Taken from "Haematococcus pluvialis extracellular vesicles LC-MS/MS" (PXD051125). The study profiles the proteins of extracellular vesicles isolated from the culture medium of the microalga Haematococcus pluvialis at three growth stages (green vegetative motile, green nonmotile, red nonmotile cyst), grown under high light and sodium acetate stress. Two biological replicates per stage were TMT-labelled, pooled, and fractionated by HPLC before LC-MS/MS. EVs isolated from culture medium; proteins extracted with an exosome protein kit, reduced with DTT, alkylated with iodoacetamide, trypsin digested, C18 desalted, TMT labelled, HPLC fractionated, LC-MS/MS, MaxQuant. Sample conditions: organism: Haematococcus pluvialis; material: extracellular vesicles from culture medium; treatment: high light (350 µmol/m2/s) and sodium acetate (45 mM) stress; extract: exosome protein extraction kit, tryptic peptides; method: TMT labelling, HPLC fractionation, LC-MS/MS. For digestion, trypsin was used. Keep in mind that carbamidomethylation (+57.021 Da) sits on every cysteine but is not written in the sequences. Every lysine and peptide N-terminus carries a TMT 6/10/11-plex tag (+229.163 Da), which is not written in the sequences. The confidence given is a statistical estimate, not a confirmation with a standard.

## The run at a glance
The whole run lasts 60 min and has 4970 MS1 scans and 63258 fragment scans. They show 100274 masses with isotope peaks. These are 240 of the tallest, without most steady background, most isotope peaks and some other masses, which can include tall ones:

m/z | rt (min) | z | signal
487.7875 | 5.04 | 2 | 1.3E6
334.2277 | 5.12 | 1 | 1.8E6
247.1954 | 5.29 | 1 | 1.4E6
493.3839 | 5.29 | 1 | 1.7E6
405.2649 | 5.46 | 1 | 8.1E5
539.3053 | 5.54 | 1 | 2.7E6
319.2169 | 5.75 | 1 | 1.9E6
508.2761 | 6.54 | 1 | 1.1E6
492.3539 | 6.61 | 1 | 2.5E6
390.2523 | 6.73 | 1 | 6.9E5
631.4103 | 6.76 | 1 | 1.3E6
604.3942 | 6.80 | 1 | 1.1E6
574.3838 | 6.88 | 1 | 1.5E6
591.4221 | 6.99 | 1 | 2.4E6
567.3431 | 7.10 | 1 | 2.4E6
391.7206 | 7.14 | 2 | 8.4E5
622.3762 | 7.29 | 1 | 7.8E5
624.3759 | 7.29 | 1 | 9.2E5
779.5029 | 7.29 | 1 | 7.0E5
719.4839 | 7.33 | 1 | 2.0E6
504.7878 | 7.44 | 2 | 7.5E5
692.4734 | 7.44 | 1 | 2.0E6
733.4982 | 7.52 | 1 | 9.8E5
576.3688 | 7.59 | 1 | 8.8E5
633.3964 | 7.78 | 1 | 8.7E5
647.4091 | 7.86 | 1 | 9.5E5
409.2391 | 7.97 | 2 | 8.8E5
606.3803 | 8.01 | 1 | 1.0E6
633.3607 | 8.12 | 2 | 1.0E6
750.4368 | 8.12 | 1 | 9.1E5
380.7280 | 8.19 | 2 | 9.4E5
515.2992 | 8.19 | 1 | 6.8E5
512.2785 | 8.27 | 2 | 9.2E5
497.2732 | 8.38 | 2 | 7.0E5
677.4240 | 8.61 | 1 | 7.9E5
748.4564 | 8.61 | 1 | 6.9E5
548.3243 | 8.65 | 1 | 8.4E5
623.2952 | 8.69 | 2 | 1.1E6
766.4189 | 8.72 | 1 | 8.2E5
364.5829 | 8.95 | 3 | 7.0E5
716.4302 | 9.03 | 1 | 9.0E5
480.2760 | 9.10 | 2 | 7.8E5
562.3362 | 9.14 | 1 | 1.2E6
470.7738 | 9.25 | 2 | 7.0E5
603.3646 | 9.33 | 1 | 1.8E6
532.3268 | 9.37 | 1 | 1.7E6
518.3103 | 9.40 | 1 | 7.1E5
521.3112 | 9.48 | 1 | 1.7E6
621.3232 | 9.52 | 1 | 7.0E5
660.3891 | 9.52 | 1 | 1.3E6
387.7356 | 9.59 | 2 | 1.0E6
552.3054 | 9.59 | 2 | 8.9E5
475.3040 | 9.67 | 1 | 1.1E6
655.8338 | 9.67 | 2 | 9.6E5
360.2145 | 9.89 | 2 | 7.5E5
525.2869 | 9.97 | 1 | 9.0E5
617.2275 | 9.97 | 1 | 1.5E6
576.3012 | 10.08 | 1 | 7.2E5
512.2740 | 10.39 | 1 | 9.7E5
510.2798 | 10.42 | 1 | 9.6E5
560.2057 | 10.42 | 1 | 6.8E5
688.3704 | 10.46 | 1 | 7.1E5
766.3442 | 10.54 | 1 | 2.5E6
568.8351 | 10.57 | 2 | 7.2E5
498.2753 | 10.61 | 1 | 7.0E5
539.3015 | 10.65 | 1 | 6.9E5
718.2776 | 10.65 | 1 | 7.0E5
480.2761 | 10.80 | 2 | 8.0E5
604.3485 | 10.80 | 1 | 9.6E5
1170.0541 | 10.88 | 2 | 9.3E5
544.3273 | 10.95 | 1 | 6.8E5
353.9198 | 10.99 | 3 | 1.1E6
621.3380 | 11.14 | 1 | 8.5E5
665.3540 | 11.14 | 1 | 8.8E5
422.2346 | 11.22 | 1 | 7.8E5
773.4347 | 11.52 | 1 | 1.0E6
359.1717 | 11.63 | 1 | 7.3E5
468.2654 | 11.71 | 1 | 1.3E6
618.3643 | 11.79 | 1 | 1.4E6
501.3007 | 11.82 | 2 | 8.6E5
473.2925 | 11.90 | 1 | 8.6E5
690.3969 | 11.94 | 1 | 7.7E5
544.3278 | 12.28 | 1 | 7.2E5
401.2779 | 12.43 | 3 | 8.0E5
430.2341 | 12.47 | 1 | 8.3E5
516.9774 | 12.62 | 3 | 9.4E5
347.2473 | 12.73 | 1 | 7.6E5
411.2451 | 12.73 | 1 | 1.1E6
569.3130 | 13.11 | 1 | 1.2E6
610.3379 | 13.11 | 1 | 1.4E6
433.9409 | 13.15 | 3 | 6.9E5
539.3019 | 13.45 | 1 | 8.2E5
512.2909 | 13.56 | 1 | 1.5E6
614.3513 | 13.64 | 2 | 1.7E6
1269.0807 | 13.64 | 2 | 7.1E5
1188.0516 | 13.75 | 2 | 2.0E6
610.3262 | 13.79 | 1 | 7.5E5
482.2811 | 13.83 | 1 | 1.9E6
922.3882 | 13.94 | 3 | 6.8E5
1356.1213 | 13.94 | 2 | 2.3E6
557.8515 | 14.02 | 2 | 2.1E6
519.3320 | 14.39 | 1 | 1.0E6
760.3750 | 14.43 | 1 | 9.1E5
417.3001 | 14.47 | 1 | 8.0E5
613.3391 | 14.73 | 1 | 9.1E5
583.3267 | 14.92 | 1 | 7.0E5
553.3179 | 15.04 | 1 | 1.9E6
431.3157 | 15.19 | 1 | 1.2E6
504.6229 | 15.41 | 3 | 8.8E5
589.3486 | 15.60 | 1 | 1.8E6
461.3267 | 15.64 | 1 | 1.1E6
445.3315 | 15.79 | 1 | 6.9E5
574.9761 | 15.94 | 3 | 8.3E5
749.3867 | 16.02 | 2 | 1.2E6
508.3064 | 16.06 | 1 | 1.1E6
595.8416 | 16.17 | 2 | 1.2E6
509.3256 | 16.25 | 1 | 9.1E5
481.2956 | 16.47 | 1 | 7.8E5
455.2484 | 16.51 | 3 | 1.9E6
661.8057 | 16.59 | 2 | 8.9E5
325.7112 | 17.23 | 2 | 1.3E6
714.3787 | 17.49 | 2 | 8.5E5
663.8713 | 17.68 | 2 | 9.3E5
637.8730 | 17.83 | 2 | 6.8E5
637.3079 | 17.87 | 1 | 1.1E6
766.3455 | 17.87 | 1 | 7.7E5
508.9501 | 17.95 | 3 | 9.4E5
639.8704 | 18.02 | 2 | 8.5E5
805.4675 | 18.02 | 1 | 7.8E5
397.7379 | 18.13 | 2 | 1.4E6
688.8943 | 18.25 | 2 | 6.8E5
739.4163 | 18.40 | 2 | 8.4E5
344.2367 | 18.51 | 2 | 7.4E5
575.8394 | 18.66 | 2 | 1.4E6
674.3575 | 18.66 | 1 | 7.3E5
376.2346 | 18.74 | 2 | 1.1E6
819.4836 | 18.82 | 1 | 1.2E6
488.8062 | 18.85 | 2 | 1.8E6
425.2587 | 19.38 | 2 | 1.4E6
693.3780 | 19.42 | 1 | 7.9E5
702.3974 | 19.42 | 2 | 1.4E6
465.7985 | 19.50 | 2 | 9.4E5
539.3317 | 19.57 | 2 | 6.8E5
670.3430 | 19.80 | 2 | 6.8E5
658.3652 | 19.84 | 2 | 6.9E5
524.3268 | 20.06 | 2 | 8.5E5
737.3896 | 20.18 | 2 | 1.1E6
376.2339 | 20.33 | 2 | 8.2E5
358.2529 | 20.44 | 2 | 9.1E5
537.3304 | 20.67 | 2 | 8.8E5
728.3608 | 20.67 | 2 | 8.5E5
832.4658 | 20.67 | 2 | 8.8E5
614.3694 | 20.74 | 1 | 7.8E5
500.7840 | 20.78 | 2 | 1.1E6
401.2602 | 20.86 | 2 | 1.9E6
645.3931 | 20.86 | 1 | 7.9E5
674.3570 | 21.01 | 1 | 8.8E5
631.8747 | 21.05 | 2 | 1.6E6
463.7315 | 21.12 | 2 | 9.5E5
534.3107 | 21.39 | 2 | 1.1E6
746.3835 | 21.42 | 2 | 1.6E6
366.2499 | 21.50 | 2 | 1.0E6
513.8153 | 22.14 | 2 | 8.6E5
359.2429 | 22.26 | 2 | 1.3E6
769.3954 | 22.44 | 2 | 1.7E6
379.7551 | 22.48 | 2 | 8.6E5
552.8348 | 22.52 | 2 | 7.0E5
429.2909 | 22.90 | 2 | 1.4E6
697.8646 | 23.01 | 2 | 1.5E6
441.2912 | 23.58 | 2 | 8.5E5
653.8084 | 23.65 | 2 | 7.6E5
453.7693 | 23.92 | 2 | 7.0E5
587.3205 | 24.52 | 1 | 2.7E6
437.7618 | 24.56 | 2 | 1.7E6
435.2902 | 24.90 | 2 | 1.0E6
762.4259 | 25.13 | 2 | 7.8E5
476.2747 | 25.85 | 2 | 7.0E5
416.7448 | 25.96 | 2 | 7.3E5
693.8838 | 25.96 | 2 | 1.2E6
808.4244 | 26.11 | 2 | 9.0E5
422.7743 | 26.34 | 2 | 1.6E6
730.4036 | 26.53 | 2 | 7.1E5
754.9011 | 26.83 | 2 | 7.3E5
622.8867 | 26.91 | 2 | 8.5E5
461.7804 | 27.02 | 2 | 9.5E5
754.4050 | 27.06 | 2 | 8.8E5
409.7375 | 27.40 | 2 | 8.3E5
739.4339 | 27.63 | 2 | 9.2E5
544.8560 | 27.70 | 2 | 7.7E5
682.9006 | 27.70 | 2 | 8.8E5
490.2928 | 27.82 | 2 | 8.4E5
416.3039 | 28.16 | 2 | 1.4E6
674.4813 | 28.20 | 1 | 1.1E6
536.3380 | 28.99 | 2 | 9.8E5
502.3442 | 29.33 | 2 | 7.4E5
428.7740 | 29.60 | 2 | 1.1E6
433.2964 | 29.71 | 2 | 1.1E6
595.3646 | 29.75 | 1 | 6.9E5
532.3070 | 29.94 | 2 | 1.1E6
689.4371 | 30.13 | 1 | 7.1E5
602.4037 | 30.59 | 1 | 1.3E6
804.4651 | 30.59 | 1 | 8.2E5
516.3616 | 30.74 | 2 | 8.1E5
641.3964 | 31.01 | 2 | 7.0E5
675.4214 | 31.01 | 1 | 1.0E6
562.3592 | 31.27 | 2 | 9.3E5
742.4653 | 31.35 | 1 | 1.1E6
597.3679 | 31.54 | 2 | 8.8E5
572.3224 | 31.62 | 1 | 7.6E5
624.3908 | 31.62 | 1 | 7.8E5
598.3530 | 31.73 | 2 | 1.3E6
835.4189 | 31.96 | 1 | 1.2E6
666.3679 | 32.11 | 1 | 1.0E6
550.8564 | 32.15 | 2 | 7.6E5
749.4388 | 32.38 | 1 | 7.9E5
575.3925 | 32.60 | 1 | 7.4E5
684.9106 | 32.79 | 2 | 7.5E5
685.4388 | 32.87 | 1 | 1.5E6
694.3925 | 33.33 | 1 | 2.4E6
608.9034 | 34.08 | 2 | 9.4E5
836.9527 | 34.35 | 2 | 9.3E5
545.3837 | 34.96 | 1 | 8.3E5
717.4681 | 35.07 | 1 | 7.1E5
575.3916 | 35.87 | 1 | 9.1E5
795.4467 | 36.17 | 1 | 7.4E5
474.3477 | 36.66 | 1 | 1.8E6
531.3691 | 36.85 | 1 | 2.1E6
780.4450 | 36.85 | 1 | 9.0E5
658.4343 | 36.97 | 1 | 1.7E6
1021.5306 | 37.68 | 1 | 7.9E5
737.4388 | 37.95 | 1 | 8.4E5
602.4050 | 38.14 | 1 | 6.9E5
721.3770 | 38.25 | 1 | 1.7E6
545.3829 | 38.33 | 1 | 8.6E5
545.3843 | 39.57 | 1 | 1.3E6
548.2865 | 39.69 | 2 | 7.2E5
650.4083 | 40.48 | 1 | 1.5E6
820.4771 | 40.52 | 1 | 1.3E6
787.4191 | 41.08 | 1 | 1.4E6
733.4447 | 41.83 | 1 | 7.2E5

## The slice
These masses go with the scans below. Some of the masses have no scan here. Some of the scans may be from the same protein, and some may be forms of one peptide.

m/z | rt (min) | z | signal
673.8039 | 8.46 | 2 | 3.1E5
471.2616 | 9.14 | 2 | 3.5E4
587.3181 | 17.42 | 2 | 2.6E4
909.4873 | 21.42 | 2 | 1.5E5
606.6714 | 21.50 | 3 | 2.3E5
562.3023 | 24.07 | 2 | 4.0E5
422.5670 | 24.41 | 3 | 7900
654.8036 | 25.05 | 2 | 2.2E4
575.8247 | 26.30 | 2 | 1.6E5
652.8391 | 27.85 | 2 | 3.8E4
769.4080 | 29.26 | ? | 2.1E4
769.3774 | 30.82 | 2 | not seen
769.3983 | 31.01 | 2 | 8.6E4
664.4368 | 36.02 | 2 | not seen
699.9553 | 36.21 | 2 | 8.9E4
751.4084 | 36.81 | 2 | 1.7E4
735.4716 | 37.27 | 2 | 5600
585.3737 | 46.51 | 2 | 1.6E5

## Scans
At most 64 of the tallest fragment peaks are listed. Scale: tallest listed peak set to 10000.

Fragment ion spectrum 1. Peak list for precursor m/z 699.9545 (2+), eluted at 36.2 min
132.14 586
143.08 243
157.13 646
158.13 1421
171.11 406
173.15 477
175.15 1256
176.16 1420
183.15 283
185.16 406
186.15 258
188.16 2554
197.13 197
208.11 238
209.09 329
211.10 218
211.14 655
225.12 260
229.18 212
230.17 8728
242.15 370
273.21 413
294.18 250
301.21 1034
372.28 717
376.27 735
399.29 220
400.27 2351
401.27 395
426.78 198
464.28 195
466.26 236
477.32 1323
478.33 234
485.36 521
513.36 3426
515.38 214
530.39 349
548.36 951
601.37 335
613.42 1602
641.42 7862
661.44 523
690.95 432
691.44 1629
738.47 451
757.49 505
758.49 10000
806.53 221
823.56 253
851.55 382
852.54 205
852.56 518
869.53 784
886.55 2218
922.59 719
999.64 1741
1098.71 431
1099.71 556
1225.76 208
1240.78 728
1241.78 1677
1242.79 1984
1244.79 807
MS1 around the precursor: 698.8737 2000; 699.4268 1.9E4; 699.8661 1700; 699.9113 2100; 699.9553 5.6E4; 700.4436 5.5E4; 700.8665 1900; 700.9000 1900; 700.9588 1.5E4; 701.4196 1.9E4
Likeliest peptide: AVLQPLATK
Match probability: 0.99
Interpreted peaks:
183.15  internal PL-CO
211.14  internal PL
230.17  tag ion
242.15  internal LQ
273.21  a1
301.21  b1
372.28  a2
376.27  y1
400.27  b2
477.32  y2
485.36  a3
513.36  b3
548.36  y3
613.42  a4
641.42  b4
661.44  y4
690.95  parent-H2O^2+
691.44  parent-NH3^2+
738.47  b5
758.49  y5
851.55  b6
869.53  y6-NH3
886.55  y6
922.59  b7
999.64  y7
1098.71  y8
1099.71  y8 iso1

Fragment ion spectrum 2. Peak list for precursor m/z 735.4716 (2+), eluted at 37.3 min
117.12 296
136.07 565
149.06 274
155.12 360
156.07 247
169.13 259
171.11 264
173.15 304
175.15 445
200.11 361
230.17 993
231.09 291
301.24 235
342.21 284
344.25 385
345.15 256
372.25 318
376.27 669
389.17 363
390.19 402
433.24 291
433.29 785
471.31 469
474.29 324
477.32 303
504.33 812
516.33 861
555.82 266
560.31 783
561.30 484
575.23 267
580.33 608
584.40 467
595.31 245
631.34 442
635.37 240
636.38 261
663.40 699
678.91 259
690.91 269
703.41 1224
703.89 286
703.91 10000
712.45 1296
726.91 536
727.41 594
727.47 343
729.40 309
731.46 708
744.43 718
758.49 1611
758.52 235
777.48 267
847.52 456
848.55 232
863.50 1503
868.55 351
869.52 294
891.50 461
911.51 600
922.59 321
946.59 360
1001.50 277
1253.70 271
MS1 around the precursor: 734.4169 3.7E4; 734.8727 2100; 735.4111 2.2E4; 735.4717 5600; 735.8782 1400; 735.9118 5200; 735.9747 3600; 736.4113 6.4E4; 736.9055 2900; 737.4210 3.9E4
Relative to scan 1, the neutral mass is about 71.03 Da heavier. The peaks in common include scan 1's y1, y2 and y5. Moved by the same mass: scan 1's b1 to 372.25 (b2 here), b2 to 471.31 (b3 here), b3 to 584.40 (b4 here), b4 to 712.45 (b5 here), b6 to 922.59 (b7 here).
Likeliest peptide: AAVLQPLATK
Match probability: 0.99
Interpreted peaks:
230.17  tag ion
344.25  a2
372.25  b2
376.27  y1
471.31  b3
477.32  y2
584.40  b4
712.45  b5
758.49  y5
868.55  y6-H2O
869.52  y6-NH3
922.59  b7

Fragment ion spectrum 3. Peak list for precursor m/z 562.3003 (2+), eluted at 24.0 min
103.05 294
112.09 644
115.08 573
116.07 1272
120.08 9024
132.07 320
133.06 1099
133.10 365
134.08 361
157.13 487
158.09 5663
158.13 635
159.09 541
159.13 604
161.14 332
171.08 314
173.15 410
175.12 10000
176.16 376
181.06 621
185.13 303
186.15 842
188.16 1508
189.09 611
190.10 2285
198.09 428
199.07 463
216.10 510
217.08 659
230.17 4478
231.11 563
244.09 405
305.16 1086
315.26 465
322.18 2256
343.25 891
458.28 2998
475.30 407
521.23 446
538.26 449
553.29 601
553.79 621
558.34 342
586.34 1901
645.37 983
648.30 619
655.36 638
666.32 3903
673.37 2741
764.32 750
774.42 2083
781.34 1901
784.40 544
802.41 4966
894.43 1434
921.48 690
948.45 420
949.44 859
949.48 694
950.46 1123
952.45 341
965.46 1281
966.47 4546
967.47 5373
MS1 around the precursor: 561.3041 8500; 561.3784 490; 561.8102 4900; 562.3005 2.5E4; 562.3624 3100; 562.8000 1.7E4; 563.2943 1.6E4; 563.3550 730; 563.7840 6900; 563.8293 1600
Likeliest peptide: LDQSEFR
Match probability: 0.99
Interpreted peaks:
112.09  immonium R-NH3
120.08  immonium F
158.09  y1-NH3
175.12  y1
189.09  internal SE-CO
198.09  internal QS-H2O
199.07  internal SE-H2O
216.10  internal QS
217.08  internal SE
230.17  tag ion
244.09  internal DQ
305.16  y2-NH3
315.26  a1
322.18  y2
343.25  b1
458.28  b2
521.23  y4-NH3
538.26  y4
553.29  parent-H2O^2+
553.79  parent-NH3^2+
558.34  a3
586.34  b3
645.37  a4
648.30  y5-H2O
655.36  b4-H2O
666.32  y5
673.37  b4
764.32  y6-NH3
774.42  a5
781.34  y6
784.40  b5-H2O
802.41  b5
921.48  a6
949.48  b6

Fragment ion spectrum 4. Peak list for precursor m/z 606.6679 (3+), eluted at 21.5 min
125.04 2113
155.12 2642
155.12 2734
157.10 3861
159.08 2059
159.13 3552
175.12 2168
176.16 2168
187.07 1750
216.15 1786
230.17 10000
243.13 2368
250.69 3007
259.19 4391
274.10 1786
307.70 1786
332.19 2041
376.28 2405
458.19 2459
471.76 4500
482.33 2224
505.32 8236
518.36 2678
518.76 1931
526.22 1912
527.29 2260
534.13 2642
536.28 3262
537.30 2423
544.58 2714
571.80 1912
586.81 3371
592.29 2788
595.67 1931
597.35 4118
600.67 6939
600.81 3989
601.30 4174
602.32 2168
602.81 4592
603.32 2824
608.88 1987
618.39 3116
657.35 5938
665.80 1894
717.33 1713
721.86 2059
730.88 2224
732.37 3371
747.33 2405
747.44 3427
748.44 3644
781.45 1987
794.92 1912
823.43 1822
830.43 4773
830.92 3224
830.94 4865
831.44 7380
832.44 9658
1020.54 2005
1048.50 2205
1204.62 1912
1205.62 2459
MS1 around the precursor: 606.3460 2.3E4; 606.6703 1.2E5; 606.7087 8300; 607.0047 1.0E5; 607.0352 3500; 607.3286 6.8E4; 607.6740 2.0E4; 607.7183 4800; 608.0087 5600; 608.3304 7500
Likeliest peptide: IRDPSSGEEIEK
Match probability: 0.99
Interpreted peaks:
230.17  tag ion
274.10  internal SGE
307.70  b3^2+
376.28  y1
471.76  b7^2+
482.33  b2-NH3
505.32  y2
527.29  b8-H2O^2+
536.28  b8^2+
592.29  b9-NH3^2+
597.35  b3-NH3
600.67  parent-H2O^3+
600.81  b9^2+
602.81  y9^2+
618.39  y3
657.35  b10^2+
721.86  b11^2+
747.44  y4
781.45  b5-NH3
1020.54  y7
1204.62  y9
1205.62  y9 iso1

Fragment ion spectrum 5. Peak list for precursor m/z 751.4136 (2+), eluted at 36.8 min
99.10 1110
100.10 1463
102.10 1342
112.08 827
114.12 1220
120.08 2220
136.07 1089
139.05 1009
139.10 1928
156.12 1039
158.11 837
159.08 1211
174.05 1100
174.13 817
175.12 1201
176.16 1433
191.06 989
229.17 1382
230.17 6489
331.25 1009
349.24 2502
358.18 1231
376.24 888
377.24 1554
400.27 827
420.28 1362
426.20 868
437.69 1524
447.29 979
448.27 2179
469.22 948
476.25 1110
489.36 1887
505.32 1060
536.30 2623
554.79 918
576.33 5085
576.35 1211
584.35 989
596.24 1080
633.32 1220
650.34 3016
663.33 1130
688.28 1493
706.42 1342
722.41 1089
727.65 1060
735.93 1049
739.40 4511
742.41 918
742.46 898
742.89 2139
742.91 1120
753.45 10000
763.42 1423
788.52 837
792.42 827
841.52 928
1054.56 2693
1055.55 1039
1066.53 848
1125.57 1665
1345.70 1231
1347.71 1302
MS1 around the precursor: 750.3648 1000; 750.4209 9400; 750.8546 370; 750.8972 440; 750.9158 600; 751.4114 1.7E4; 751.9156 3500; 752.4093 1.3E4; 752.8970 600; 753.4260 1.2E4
Likeliest peptide: FAQYLNCK
Match probability: 0.98
Interpreted peaks:
120.08  immonium F
136.07  immonium Y
230.17  tag ion
349.24  a1
377.24  b1
420.28  a2
448.27  b2
476.25  internal AQYL
536.30  y2
554.79  y7-NH3^2+
576.33  b3
633.32  y3-NH3
650.34  y3
739.40  b4
742.41  parent-H2O^2+
742.91  parent-NH3^2+
763.42  y4
1054.56  y6
1125.57  y7

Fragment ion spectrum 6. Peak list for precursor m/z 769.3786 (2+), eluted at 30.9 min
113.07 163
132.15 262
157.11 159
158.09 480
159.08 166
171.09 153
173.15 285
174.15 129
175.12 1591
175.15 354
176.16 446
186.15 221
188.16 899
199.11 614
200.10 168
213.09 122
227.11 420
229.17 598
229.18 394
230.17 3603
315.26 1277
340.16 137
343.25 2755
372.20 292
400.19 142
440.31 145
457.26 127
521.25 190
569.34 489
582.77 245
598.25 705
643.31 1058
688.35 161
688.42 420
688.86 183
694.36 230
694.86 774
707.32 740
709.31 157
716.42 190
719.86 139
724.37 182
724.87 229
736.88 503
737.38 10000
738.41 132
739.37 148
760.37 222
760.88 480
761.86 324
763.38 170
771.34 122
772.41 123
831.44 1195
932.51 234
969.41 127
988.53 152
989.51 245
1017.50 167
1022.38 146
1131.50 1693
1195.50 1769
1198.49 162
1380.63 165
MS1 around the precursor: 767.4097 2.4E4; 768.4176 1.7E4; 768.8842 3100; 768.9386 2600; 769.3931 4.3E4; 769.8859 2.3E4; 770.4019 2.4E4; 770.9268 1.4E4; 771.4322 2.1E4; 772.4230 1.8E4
Likeliest peptide: IPEFDGEM[+15.9949]AQR
Match probability: 0.99
Interpreted peaks:
157.11  y1-H2O
158.09  y1-NH3
175.12  y1
230.17  tag ion
315.26  a1
343.25  b1
440.31  b2
521.25  y4
569.34  b3
598.25  y10^2+
643.31  y6-CH4SO
707.32  y6
716.42  b4
737.38  parent-CH4SO^2+
760.37  parent-H2O^2+
760.88  parent-NH3^2+
831.44  b5
969.41  y8
989.51  a7
1017.50  b7
1131.50  y10-CH4SO
1195.50  y10

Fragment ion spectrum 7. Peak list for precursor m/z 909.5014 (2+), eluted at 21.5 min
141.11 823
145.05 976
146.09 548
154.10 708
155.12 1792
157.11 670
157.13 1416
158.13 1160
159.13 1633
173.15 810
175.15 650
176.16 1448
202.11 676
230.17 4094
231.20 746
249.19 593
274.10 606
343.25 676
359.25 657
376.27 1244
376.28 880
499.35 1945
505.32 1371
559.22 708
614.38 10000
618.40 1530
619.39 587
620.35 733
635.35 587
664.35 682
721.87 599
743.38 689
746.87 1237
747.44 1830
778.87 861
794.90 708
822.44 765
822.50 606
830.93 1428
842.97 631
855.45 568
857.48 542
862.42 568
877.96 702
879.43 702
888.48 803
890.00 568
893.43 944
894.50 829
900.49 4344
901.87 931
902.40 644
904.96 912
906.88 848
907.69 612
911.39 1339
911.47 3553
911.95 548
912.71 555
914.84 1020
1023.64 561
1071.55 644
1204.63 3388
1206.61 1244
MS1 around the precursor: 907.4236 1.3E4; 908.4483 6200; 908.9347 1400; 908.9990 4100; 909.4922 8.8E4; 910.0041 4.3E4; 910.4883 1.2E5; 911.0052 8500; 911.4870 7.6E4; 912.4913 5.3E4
The same neutral mass as scan 4, at another charge and at about the same time. Shared peaks include that scan's b11^2+, y1, y2, y3, y4 and y9.
Likeliest peptide: IRDPSSGEEIEK
Match probability: 0.99
Interpreted peaks:
230.17  tag ion
343.25  b1
359.25  y1-NH3
376.28  y1
499.35  b2
505.32  y2
614.38  b3
618.40  y3
721.87  b11^2+
747.44  y4
900.49  parent-H2O^2+
1071.55  b8
1204.63  y9

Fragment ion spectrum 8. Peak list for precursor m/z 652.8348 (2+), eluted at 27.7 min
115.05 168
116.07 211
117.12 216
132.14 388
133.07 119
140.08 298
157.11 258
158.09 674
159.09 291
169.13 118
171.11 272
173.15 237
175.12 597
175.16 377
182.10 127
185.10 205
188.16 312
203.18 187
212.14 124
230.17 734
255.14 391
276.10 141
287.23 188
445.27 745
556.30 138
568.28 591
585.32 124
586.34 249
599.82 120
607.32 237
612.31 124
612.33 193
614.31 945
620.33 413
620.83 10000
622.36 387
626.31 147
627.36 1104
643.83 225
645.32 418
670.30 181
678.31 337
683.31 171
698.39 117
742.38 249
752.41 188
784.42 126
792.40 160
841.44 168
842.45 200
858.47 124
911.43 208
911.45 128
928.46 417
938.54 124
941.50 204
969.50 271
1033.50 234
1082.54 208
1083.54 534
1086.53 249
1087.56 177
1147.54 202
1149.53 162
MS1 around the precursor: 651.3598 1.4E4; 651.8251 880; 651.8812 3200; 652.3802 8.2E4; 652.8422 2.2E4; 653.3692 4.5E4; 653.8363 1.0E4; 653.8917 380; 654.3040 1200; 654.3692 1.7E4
Likeliest peptide: M[+15.9949]WDLGGQPR
Match probability: 0.99
Interpreted peaks:
157.11  y1-H2O
158.09  y1-NH3
159.09  immonium W
175.12  y1
230.17  tag ion
255.14  y2-NH3
614.31  b3-CH4SO
620.83  parent-CH4SO^2+
627.36  y6
643.83  parent-H2O^2+
678.31  b3
742.38  y7
784.42  b5-CH4SO
841.44  b6-CH4SO
911.43  y8-NH3
928.46  y8
969.50  b7-CH4SO
1033.50  b7

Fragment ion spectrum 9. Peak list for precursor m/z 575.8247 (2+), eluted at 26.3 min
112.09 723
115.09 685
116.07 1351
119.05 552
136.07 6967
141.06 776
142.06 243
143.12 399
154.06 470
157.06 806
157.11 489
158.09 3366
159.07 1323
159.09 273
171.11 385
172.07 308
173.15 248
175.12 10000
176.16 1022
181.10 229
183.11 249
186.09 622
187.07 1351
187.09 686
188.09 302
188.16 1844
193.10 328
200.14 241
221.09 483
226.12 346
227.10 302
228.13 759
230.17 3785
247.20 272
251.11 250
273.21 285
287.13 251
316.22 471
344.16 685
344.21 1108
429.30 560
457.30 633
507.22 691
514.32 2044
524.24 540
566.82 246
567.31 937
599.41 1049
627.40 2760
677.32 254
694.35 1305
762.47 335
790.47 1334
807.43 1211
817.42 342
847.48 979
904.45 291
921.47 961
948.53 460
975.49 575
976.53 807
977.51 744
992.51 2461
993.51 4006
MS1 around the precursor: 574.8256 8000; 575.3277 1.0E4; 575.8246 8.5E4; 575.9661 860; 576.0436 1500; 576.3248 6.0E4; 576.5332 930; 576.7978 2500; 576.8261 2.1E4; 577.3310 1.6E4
Likeliest peptide: NLGLYGER
Match probability: 0.99
Interpreted peaks:
112.09  immonium R-NH3
136.07  immonium Y
143.12  internal LG-CO
157.11  y1-H2O
158.09  y1-NH3
159.09  y1-NH3 iso1
171.11  internal LG
175.12  y1
187.07  internal GE
193.10  internal YG-CO
221.09  internal YG
230.17  tag ion
287.13  y2-NH3
316.22  a1
344.16  y3-NH3
344.21  b1
429.30  a2
457.30  b2
507.22  y4-NH3
514.32  b3
524.24  y4
566.82  parent-H2O^2+
567.31  parent-NH3^2+
599.41  a4
627.40  b4
677.32  y6-NH3
694.35  y6
762.47  a5
790.47  b5
807.43  y7
847.48  b6
948.53  a7
976.53  b7

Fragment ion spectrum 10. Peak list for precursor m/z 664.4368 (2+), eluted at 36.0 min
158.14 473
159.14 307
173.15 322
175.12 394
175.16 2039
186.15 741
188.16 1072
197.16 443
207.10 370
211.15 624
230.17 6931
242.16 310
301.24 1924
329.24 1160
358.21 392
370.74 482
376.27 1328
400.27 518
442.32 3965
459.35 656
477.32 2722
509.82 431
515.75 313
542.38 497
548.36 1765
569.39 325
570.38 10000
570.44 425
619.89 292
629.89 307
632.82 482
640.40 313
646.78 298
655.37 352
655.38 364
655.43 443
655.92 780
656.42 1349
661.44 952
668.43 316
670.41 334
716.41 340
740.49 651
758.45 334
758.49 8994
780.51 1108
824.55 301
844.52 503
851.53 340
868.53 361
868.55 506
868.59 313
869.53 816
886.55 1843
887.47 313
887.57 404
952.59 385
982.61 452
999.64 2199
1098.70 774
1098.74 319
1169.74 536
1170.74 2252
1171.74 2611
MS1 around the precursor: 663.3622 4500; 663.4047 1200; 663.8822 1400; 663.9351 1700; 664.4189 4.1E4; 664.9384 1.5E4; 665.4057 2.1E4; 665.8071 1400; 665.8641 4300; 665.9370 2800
Compared with scan 1, this peptide measures about 71.04 Da lighter. The peaks in common include scan 1's y1, y2, y3, y4, y5, y6 and y7. Moved by the same mass: scan 1's b2 to 329.24 (b1 here), b3 to 442.32 (b2 here), b4 to 570.38 (b3 here), b6 to 780.51 (b5 here).
Likeliest peptide: VLQPLATK
Match probability: 0.99
Interpreted peaks:
230.17  tag ion
301.24  a1
329.24  b1
370.74  y5-H2O^2+
376.27  y1
442.32  b2
477.32  y2
542.38  a3
548.36  y3
570.38  b3
655.43  parent-H2O^2+
655.92  parent-NH3^2+
661.44  y4
740.49  y5-H2O
758.49  y5
780.51  b5
868.55  y6-H2O
869.53  y6-NH3
886.55  y6
952.59  b7
982.61  y7-NH3
999.64  y7

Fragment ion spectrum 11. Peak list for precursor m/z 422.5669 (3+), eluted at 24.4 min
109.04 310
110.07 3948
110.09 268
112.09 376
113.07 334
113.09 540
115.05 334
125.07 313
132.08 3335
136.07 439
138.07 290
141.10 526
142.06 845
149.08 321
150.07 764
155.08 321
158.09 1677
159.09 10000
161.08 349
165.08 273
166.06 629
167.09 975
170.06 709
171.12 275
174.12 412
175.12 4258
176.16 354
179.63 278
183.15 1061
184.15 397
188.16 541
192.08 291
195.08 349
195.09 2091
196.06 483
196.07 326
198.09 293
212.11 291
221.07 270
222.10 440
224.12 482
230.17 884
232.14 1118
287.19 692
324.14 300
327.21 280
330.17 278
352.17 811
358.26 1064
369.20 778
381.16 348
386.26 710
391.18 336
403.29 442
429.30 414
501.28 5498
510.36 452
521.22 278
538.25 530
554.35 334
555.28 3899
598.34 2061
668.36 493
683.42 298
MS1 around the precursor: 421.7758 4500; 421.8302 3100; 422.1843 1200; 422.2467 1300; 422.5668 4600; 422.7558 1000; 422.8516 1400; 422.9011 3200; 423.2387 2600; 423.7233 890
Likeliest peptide: GVDPIWHGR
Match probability: 0.99
Interpreted peaks:
110.07  immonium H
112.09  immonium R-NH3
158.09  y1-NH3
159.09  immonium W
167.09  internal HG-CO
175.12  y1
195.09  internal HG
232.14  y2
287.19  b1
352.17  y3-NH3
358.26  a2
369.20  y3
381.16  internal WHG
386.26  b2
501.28  b3
538.25  y4-NH3
555.28  y4
598.34  b4
668.36  y5

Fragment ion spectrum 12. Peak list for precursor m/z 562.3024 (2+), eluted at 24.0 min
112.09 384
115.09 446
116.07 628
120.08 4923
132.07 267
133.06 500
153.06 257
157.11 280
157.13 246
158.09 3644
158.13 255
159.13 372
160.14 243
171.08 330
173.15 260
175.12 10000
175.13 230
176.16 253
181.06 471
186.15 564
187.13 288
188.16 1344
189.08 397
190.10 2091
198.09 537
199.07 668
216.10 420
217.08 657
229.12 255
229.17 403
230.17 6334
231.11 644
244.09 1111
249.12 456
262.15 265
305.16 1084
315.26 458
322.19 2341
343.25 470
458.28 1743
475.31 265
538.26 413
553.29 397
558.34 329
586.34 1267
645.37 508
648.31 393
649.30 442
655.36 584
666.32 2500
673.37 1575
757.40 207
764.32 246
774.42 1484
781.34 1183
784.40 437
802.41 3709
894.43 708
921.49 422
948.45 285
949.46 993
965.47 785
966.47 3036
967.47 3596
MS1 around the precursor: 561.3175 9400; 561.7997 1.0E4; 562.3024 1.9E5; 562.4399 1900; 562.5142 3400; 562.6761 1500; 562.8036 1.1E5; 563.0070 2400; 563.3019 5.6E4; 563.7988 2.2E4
Same precursor as scan 3 and at about the same time. Recurring here: that scan's b3, b4, b5, y1, y2, y4, y5 and y6.
Likeliest peptide: LDQSEFR
Match probability: 0.99
Interpreted peaks:
112.09  immonium R-NH3
120.08  immonium F
157.11  y1-H2O
158.09  y1-NH3
175.12  y1
189.08  internal SE-CO
198.09  internal QS-H2O
199.07  internal SE-H2O
216.10  internal QS
217.08  internal SE
230.17  tag ion
244.09  internal DQ
305.16  y2-NH3
315.26  a1
322.19  y2
343.25  b1
458.28  b2
538.26  y4
553.29  parent-H2O^2+
558.34  a3
586.34  b3
645.37  a4
648.31  y5-H2O
649.30  y5-NH3
655.36  b4-H2O
666.32  y5
673.37  b4
764.32  y6-NH3
774.42  a5
781.34  y6
784.40  b5-H2O
802.41  b5

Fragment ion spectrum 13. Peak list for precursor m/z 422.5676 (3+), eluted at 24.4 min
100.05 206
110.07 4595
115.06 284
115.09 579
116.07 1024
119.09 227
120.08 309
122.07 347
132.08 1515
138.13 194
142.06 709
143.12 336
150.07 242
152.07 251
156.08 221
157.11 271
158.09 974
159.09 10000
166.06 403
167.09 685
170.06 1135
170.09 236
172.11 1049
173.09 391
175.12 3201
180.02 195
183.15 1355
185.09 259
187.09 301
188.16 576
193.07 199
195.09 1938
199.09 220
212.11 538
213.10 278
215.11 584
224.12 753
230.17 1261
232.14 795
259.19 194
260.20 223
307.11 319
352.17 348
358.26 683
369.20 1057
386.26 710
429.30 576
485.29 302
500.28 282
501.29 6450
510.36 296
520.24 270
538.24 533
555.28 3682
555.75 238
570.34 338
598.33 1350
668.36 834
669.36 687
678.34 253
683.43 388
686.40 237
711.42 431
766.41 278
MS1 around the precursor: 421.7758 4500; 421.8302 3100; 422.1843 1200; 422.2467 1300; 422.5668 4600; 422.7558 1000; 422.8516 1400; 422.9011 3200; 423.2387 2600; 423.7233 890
Same precursor as scan 11 and at about the same time. Recurring here: that scan's b2, b3, b4, y1, y2, y3, y4 and y5.
Likeliest peptide: GVDPIWHGR
Match probability: 0.99
Interpreted peaks:
110.07  immonium H
158.09  y1-NH3
159.09  immonium W
167.09  internal HG-CO
175.12  y1
195.09  internal HG
215.11  y2-NH3
230.17  tag ion
232.14  y2
259.19  a1
352.17  y3-NH3
358.26  a2
369.20  y3
386.26  b2
501.29  b3
538.24  y4-NH3
555.28  y4
570.34  a4
598.33  b4
668.36  y5
683.43  a5
711.42  b5

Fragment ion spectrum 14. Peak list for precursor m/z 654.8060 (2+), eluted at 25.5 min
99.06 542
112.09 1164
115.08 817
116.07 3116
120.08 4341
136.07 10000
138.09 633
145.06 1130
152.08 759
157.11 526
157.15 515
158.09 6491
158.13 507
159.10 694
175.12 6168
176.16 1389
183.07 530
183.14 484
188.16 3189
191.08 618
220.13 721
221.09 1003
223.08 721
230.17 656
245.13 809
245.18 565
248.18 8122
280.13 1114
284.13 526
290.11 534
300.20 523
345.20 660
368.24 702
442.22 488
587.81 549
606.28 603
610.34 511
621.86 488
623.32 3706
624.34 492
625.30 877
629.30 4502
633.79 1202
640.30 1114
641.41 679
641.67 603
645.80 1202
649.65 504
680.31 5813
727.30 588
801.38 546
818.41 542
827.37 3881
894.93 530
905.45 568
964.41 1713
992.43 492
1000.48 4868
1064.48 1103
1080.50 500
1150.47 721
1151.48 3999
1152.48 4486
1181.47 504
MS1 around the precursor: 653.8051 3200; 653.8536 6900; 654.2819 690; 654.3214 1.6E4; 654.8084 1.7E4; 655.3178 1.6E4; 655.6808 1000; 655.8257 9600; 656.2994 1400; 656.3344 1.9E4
Likeliest peptide: DGYDFYGSR
Match probability: 0.35
Alternative assignments: something else 0.65
Interpreted peaks:
112.09  immonium R-NH3
120.08  immonium F
136.07  immonium Y
157.11  y1-H2O
158.09  y1-NH3
175.12  y1
221.09  internal GY
230.17  tag ion
245.13  y2-NH3
345.20  b1
629.30  y5
645.80  parent-H2O^2+
680.31  b4
727.30  y6-NH3
827.37  b5
964.41  y8

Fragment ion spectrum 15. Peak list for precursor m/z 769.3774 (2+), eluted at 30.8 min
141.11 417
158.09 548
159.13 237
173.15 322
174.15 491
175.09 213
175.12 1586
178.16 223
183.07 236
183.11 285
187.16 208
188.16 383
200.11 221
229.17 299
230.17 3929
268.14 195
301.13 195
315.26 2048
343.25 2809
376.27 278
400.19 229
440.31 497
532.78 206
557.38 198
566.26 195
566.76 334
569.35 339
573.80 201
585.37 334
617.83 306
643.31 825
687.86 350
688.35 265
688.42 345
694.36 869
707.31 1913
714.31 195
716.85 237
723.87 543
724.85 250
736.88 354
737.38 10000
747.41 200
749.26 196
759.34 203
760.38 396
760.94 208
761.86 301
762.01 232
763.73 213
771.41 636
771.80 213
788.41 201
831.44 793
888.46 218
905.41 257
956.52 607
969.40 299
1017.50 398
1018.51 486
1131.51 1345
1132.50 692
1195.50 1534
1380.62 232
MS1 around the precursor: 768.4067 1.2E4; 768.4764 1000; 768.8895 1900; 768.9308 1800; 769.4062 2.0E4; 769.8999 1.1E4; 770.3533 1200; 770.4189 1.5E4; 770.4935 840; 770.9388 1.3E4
The same precursor as scan 6 and at about the same time. The peaks in common include that scan's b2, b3, b5, b7, y1, y6, y8 and y10.
Likeliest peptide: IPEFDGEM[+15.9949]AQR
Match probability: 0.99
Interpreted peaks:
158.09  y1-NH3
175.12  y1
230.17  tag ion
315.26  a1
343.25  b1
440.31  b2
569.35  b3
643.31  y6-CH4SO
707.31  y6
737.38  parent-CH4SO^2+
760.38  parent-H2O^2+
831.44  b5
888.46  b6
905.41  y8-CH4SO
969.40  y8
1017.50  b7
1195.50  y10

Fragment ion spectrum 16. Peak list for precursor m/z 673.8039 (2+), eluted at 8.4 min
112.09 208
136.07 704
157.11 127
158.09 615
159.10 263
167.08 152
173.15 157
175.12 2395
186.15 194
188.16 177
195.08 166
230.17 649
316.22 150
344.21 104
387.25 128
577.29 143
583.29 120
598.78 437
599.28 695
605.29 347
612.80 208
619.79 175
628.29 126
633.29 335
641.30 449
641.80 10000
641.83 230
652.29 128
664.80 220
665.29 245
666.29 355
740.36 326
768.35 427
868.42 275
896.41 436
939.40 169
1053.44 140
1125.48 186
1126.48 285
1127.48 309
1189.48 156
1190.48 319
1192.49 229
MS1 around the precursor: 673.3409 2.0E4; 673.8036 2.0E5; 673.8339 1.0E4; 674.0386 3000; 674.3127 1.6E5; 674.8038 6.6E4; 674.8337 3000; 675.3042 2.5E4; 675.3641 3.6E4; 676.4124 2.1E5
Likeliest peptide: NCTYQM[+15.9949]ER
Match probability: 0.99
Interpreted peaks:
112.09  immonium R-NH3
136.07  immonium Y
157.11  y1-H2O
158.09  y1-NH3
175.12  y1
230.17  tag ion
316.22  a1
344.21  b1
577.29  a3
605.29  b3
641.80  parent-CH4SO^2+
664.80  parent-H2O^2+
665.29  parent-NH3^2+
740.36  a4
768.35  b4
868.42  a5
896.41  b5
939.40  y7-CH4SO

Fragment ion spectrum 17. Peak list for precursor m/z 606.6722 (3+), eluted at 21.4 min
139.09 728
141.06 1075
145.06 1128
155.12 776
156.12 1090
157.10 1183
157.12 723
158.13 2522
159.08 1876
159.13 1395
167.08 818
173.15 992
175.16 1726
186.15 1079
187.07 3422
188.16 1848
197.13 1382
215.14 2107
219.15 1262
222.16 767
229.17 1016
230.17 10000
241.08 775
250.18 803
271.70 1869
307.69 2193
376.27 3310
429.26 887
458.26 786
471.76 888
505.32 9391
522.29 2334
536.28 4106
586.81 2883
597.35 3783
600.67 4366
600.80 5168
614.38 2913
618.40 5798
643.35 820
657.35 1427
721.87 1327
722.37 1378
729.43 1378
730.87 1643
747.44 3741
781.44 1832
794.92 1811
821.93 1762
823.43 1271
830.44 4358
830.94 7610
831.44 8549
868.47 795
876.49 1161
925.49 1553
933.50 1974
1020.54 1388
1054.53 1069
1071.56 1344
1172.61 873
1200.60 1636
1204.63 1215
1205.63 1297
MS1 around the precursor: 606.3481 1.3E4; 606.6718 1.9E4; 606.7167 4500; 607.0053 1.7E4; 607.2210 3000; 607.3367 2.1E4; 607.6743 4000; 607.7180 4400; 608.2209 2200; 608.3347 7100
Same neutral mass as scan 7, in a different charge state and at about the same time. Shared peaks include that scan's b3, b8, b11^2+, y1, y2, y3, y4 and y9.
Likeliest peptide: IRDPSSGEEIEK
Match probability: 0.99
Interpreted peaks:
145.06  internal SG
159.08  internal GE-CO
187.07  internal GE
230.17  tag ion
250.18  b2^2+
307.69  b3^2+
376.27  y1
458.26  y6-H2O^2+
471.76  b7^2+
505.32  y2
536.28  b8^2+
597.35  b3-NH3
600.67  parent-H2O^3+
600.80  b9^2+
614.38  b3
618.40  y3
657.35  b10^2+
721.87  b11^2+
722.37  b11^2+ iso1
729.43  y4-H2O
747.44  y4
781.44  b5-NH3
868.47  b6-NH3
876.49  y5
925.49  b7-NH3
933.50  y6
1020.54  y7
1054.53  b8-NH3
1071.56  b8
1172.61  a9
1200.60  b9
1204.63  y9
1205.63  y9 iso1

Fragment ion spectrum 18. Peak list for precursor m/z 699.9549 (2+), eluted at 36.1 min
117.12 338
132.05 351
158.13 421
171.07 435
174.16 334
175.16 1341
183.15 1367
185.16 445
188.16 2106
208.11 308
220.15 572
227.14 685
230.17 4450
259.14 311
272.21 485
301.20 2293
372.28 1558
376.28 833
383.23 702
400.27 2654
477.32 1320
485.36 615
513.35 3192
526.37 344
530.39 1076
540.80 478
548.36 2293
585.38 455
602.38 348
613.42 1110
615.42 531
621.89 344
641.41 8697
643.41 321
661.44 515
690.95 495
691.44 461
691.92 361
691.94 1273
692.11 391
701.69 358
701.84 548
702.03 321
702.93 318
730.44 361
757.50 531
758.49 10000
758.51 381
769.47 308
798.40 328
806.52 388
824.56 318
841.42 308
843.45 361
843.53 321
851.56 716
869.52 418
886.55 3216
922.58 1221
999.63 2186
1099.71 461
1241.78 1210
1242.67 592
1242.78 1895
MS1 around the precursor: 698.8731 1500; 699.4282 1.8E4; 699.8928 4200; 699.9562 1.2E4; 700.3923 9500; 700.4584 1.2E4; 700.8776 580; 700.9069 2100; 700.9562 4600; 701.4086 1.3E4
Same precursor as scan 1 and at about the same time. Recurring here: that scan's b7, y1, y2, y3, y4, y5, y6 and y7.
Likeliest peptide: AVLQPLATK
Match probability: 0.99
Interpreted peaks:
230.17  tag ion
301.20  b1
372.28  a2
376.28  y1
383.23  internal PLAT
400.27  b2
477.32  y2
485.36  a3
513.35  b3
548.36  y3
613.42  a4
641.41  b4
661.44  y4
690.95  parent-H2O^2+
691.44  parent-NH3^2+
758.49  y5
851.56  b6
869.52  y6-NH3
886.55  y6
922.58  b7
999.63  y7

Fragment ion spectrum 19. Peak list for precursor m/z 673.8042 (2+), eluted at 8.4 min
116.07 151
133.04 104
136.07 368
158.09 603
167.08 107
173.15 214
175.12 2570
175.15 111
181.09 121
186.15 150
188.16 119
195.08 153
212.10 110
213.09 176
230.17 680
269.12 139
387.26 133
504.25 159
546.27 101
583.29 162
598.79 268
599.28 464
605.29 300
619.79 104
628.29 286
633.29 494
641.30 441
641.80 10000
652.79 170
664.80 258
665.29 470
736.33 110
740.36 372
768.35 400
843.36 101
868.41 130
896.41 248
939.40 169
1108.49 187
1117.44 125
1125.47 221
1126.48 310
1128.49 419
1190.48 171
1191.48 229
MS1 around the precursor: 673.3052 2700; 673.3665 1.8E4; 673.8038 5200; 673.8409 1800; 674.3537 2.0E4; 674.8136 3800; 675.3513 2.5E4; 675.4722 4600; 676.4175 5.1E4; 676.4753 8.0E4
Same precursor as scan 16 and at about the same time. Shared peaks include scan 16's b3, b4, b5 and y1.
Likeliest peptide: NCTYQM[+15.9949]ER
Match probability: 0.98
Interpreted peaks:
133.04  immonium C(cam)
136.07  immonium Y
158.09  y1-NH3
175.12  y1
230.17  tag ion
504.25  b2
605.29  b3
641.80  parent-CH4SO^2+
664.80  parent-H2O^2+
665.29  parent-NH3^2+
740.36  a4
768.35  b4
843.36  y6
868.41  a5
896.41  b5
939.40  y7-CH4SO
1108.49  b7-CH4SO

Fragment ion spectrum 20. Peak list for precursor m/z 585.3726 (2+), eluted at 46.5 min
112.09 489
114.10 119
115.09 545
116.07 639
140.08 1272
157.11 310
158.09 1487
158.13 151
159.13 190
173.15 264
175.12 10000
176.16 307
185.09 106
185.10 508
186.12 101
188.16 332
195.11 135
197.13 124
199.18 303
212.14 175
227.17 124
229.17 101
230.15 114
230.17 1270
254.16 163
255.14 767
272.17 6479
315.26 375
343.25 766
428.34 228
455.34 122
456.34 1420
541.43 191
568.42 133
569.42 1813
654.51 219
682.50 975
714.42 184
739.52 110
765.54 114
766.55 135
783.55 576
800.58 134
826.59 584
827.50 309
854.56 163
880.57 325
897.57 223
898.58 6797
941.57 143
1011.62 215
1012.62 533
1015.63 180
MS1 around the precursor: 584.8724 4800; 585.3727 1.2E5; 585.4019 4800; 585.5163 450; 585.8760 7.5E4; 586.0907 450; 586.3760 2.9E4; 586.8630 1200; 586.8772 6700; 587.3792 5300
Likeliest peptide: LLLLTDPR
Match probability: 0.99
Interpreted peaks:
112.09  immonium R-NH3
157.11  y1-H2O
158.09  y1-NH3
175.12  y1
199.18  internal LL-CO
227.17  internal LL
230.17  tag ion
254.16  y2-H2O
255.14  y2-NH3
272.17  y2
315.26  a1
343.25  b1
428.34  a2
456.34  b2
541.43  a3
569.42  b3
654.51  a4
682.50  b4
714.42  y6
765.54  b5-H2O
783.55  b5
827.50  y7
880.57  b6-H2O
898.58  b6

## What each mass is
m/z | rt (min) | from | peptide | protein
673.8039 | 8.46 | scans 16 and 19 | NCTYQM[+15.9949]ER | 40S ribosomal protein SA (A0A699YSZ8)
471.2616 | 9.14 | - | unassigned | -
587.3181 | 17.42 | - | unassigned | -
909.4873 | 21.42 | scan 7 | IRDPSSGEEIEK | V-type proton ATPase subunit a (A0A6A0A8M0)
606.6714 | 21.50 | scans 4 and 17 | IRDPSSGEEIEK | V-type proton ATPase subunit a (A0A6A0A8M0)
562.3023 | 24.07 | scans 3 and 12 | LDQSEFR | RRM domain-containing protein (A0A699ZIZ3)
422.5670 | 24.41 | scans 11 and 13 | GVDPIWHGR | V-type proton ATPase subunit a (A0A6A0A8M0)
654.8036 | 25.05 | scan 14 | DGYDFYGSR (only a guess) | RRM domain-containing protein (A0A699ZIZ3), if the peptide is right
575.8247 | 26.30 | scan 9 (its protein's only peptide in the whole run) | NLGLYGER | Aspartate aminotransferase (A0A699ZST4) (rests on one peptide)
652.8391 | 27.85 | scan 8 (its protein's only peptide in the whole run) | M[+15.9949]WDLGGQPR | ARF-related small GTPase (A0A699Z7M1) (rests on one peptide)
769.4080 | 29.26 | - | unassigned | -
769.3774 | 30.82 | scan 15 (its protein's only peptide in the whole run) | IPEFDGEM[+15.9949]AQR | Homoserine dehydrogenase (A0A699ZK81) (rests on one peptide)
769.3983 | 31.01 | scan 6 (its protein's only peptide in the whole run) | IPEFDGEM[+15.9949]AQR | Homoserine dehydrogenase (A0A699ZK81) (rests on one peptide)
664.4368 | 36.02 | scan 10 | VLQPLATK | V-type proton ATPase subunit a (A0A6A0A8M0)
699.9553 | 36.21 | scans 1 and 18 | AVLQPLATK | V-type proton ATPase subunit a (A0A6A0A8M0)
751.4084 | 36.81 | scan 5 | FAQYLNCK | 40S ribosomal protein SA (A0A699YSZ8)
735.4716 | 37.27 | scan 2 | AAVLQPLATK | V-type proton ATPase subunit a (A0A6A0A8M0)
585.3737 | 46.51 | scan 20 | LLLLTDPR | 40S ribosomal protein SA (A0A699YSZ8)

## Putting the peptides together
- Scans 1, 2, 4, 7, 10, 11, 13, 17 and 18: 5 peptides of V-type proton ATPase subunit a (HaLaN_27653, A0A6A0A8M0, Haematococcus lacustris). These scans cover residues 154-165, 297-306 and 475-483 of its 785 residues.
- Scans 5, 16, 19 and 20: 3 peptides of 40S ribosomal protein SA (HaLaN_08023, A0A699YSZ8, Haematococcus lacustris). These scans cover residues 34-41, 95-102 and 126-133 of its 289 residues.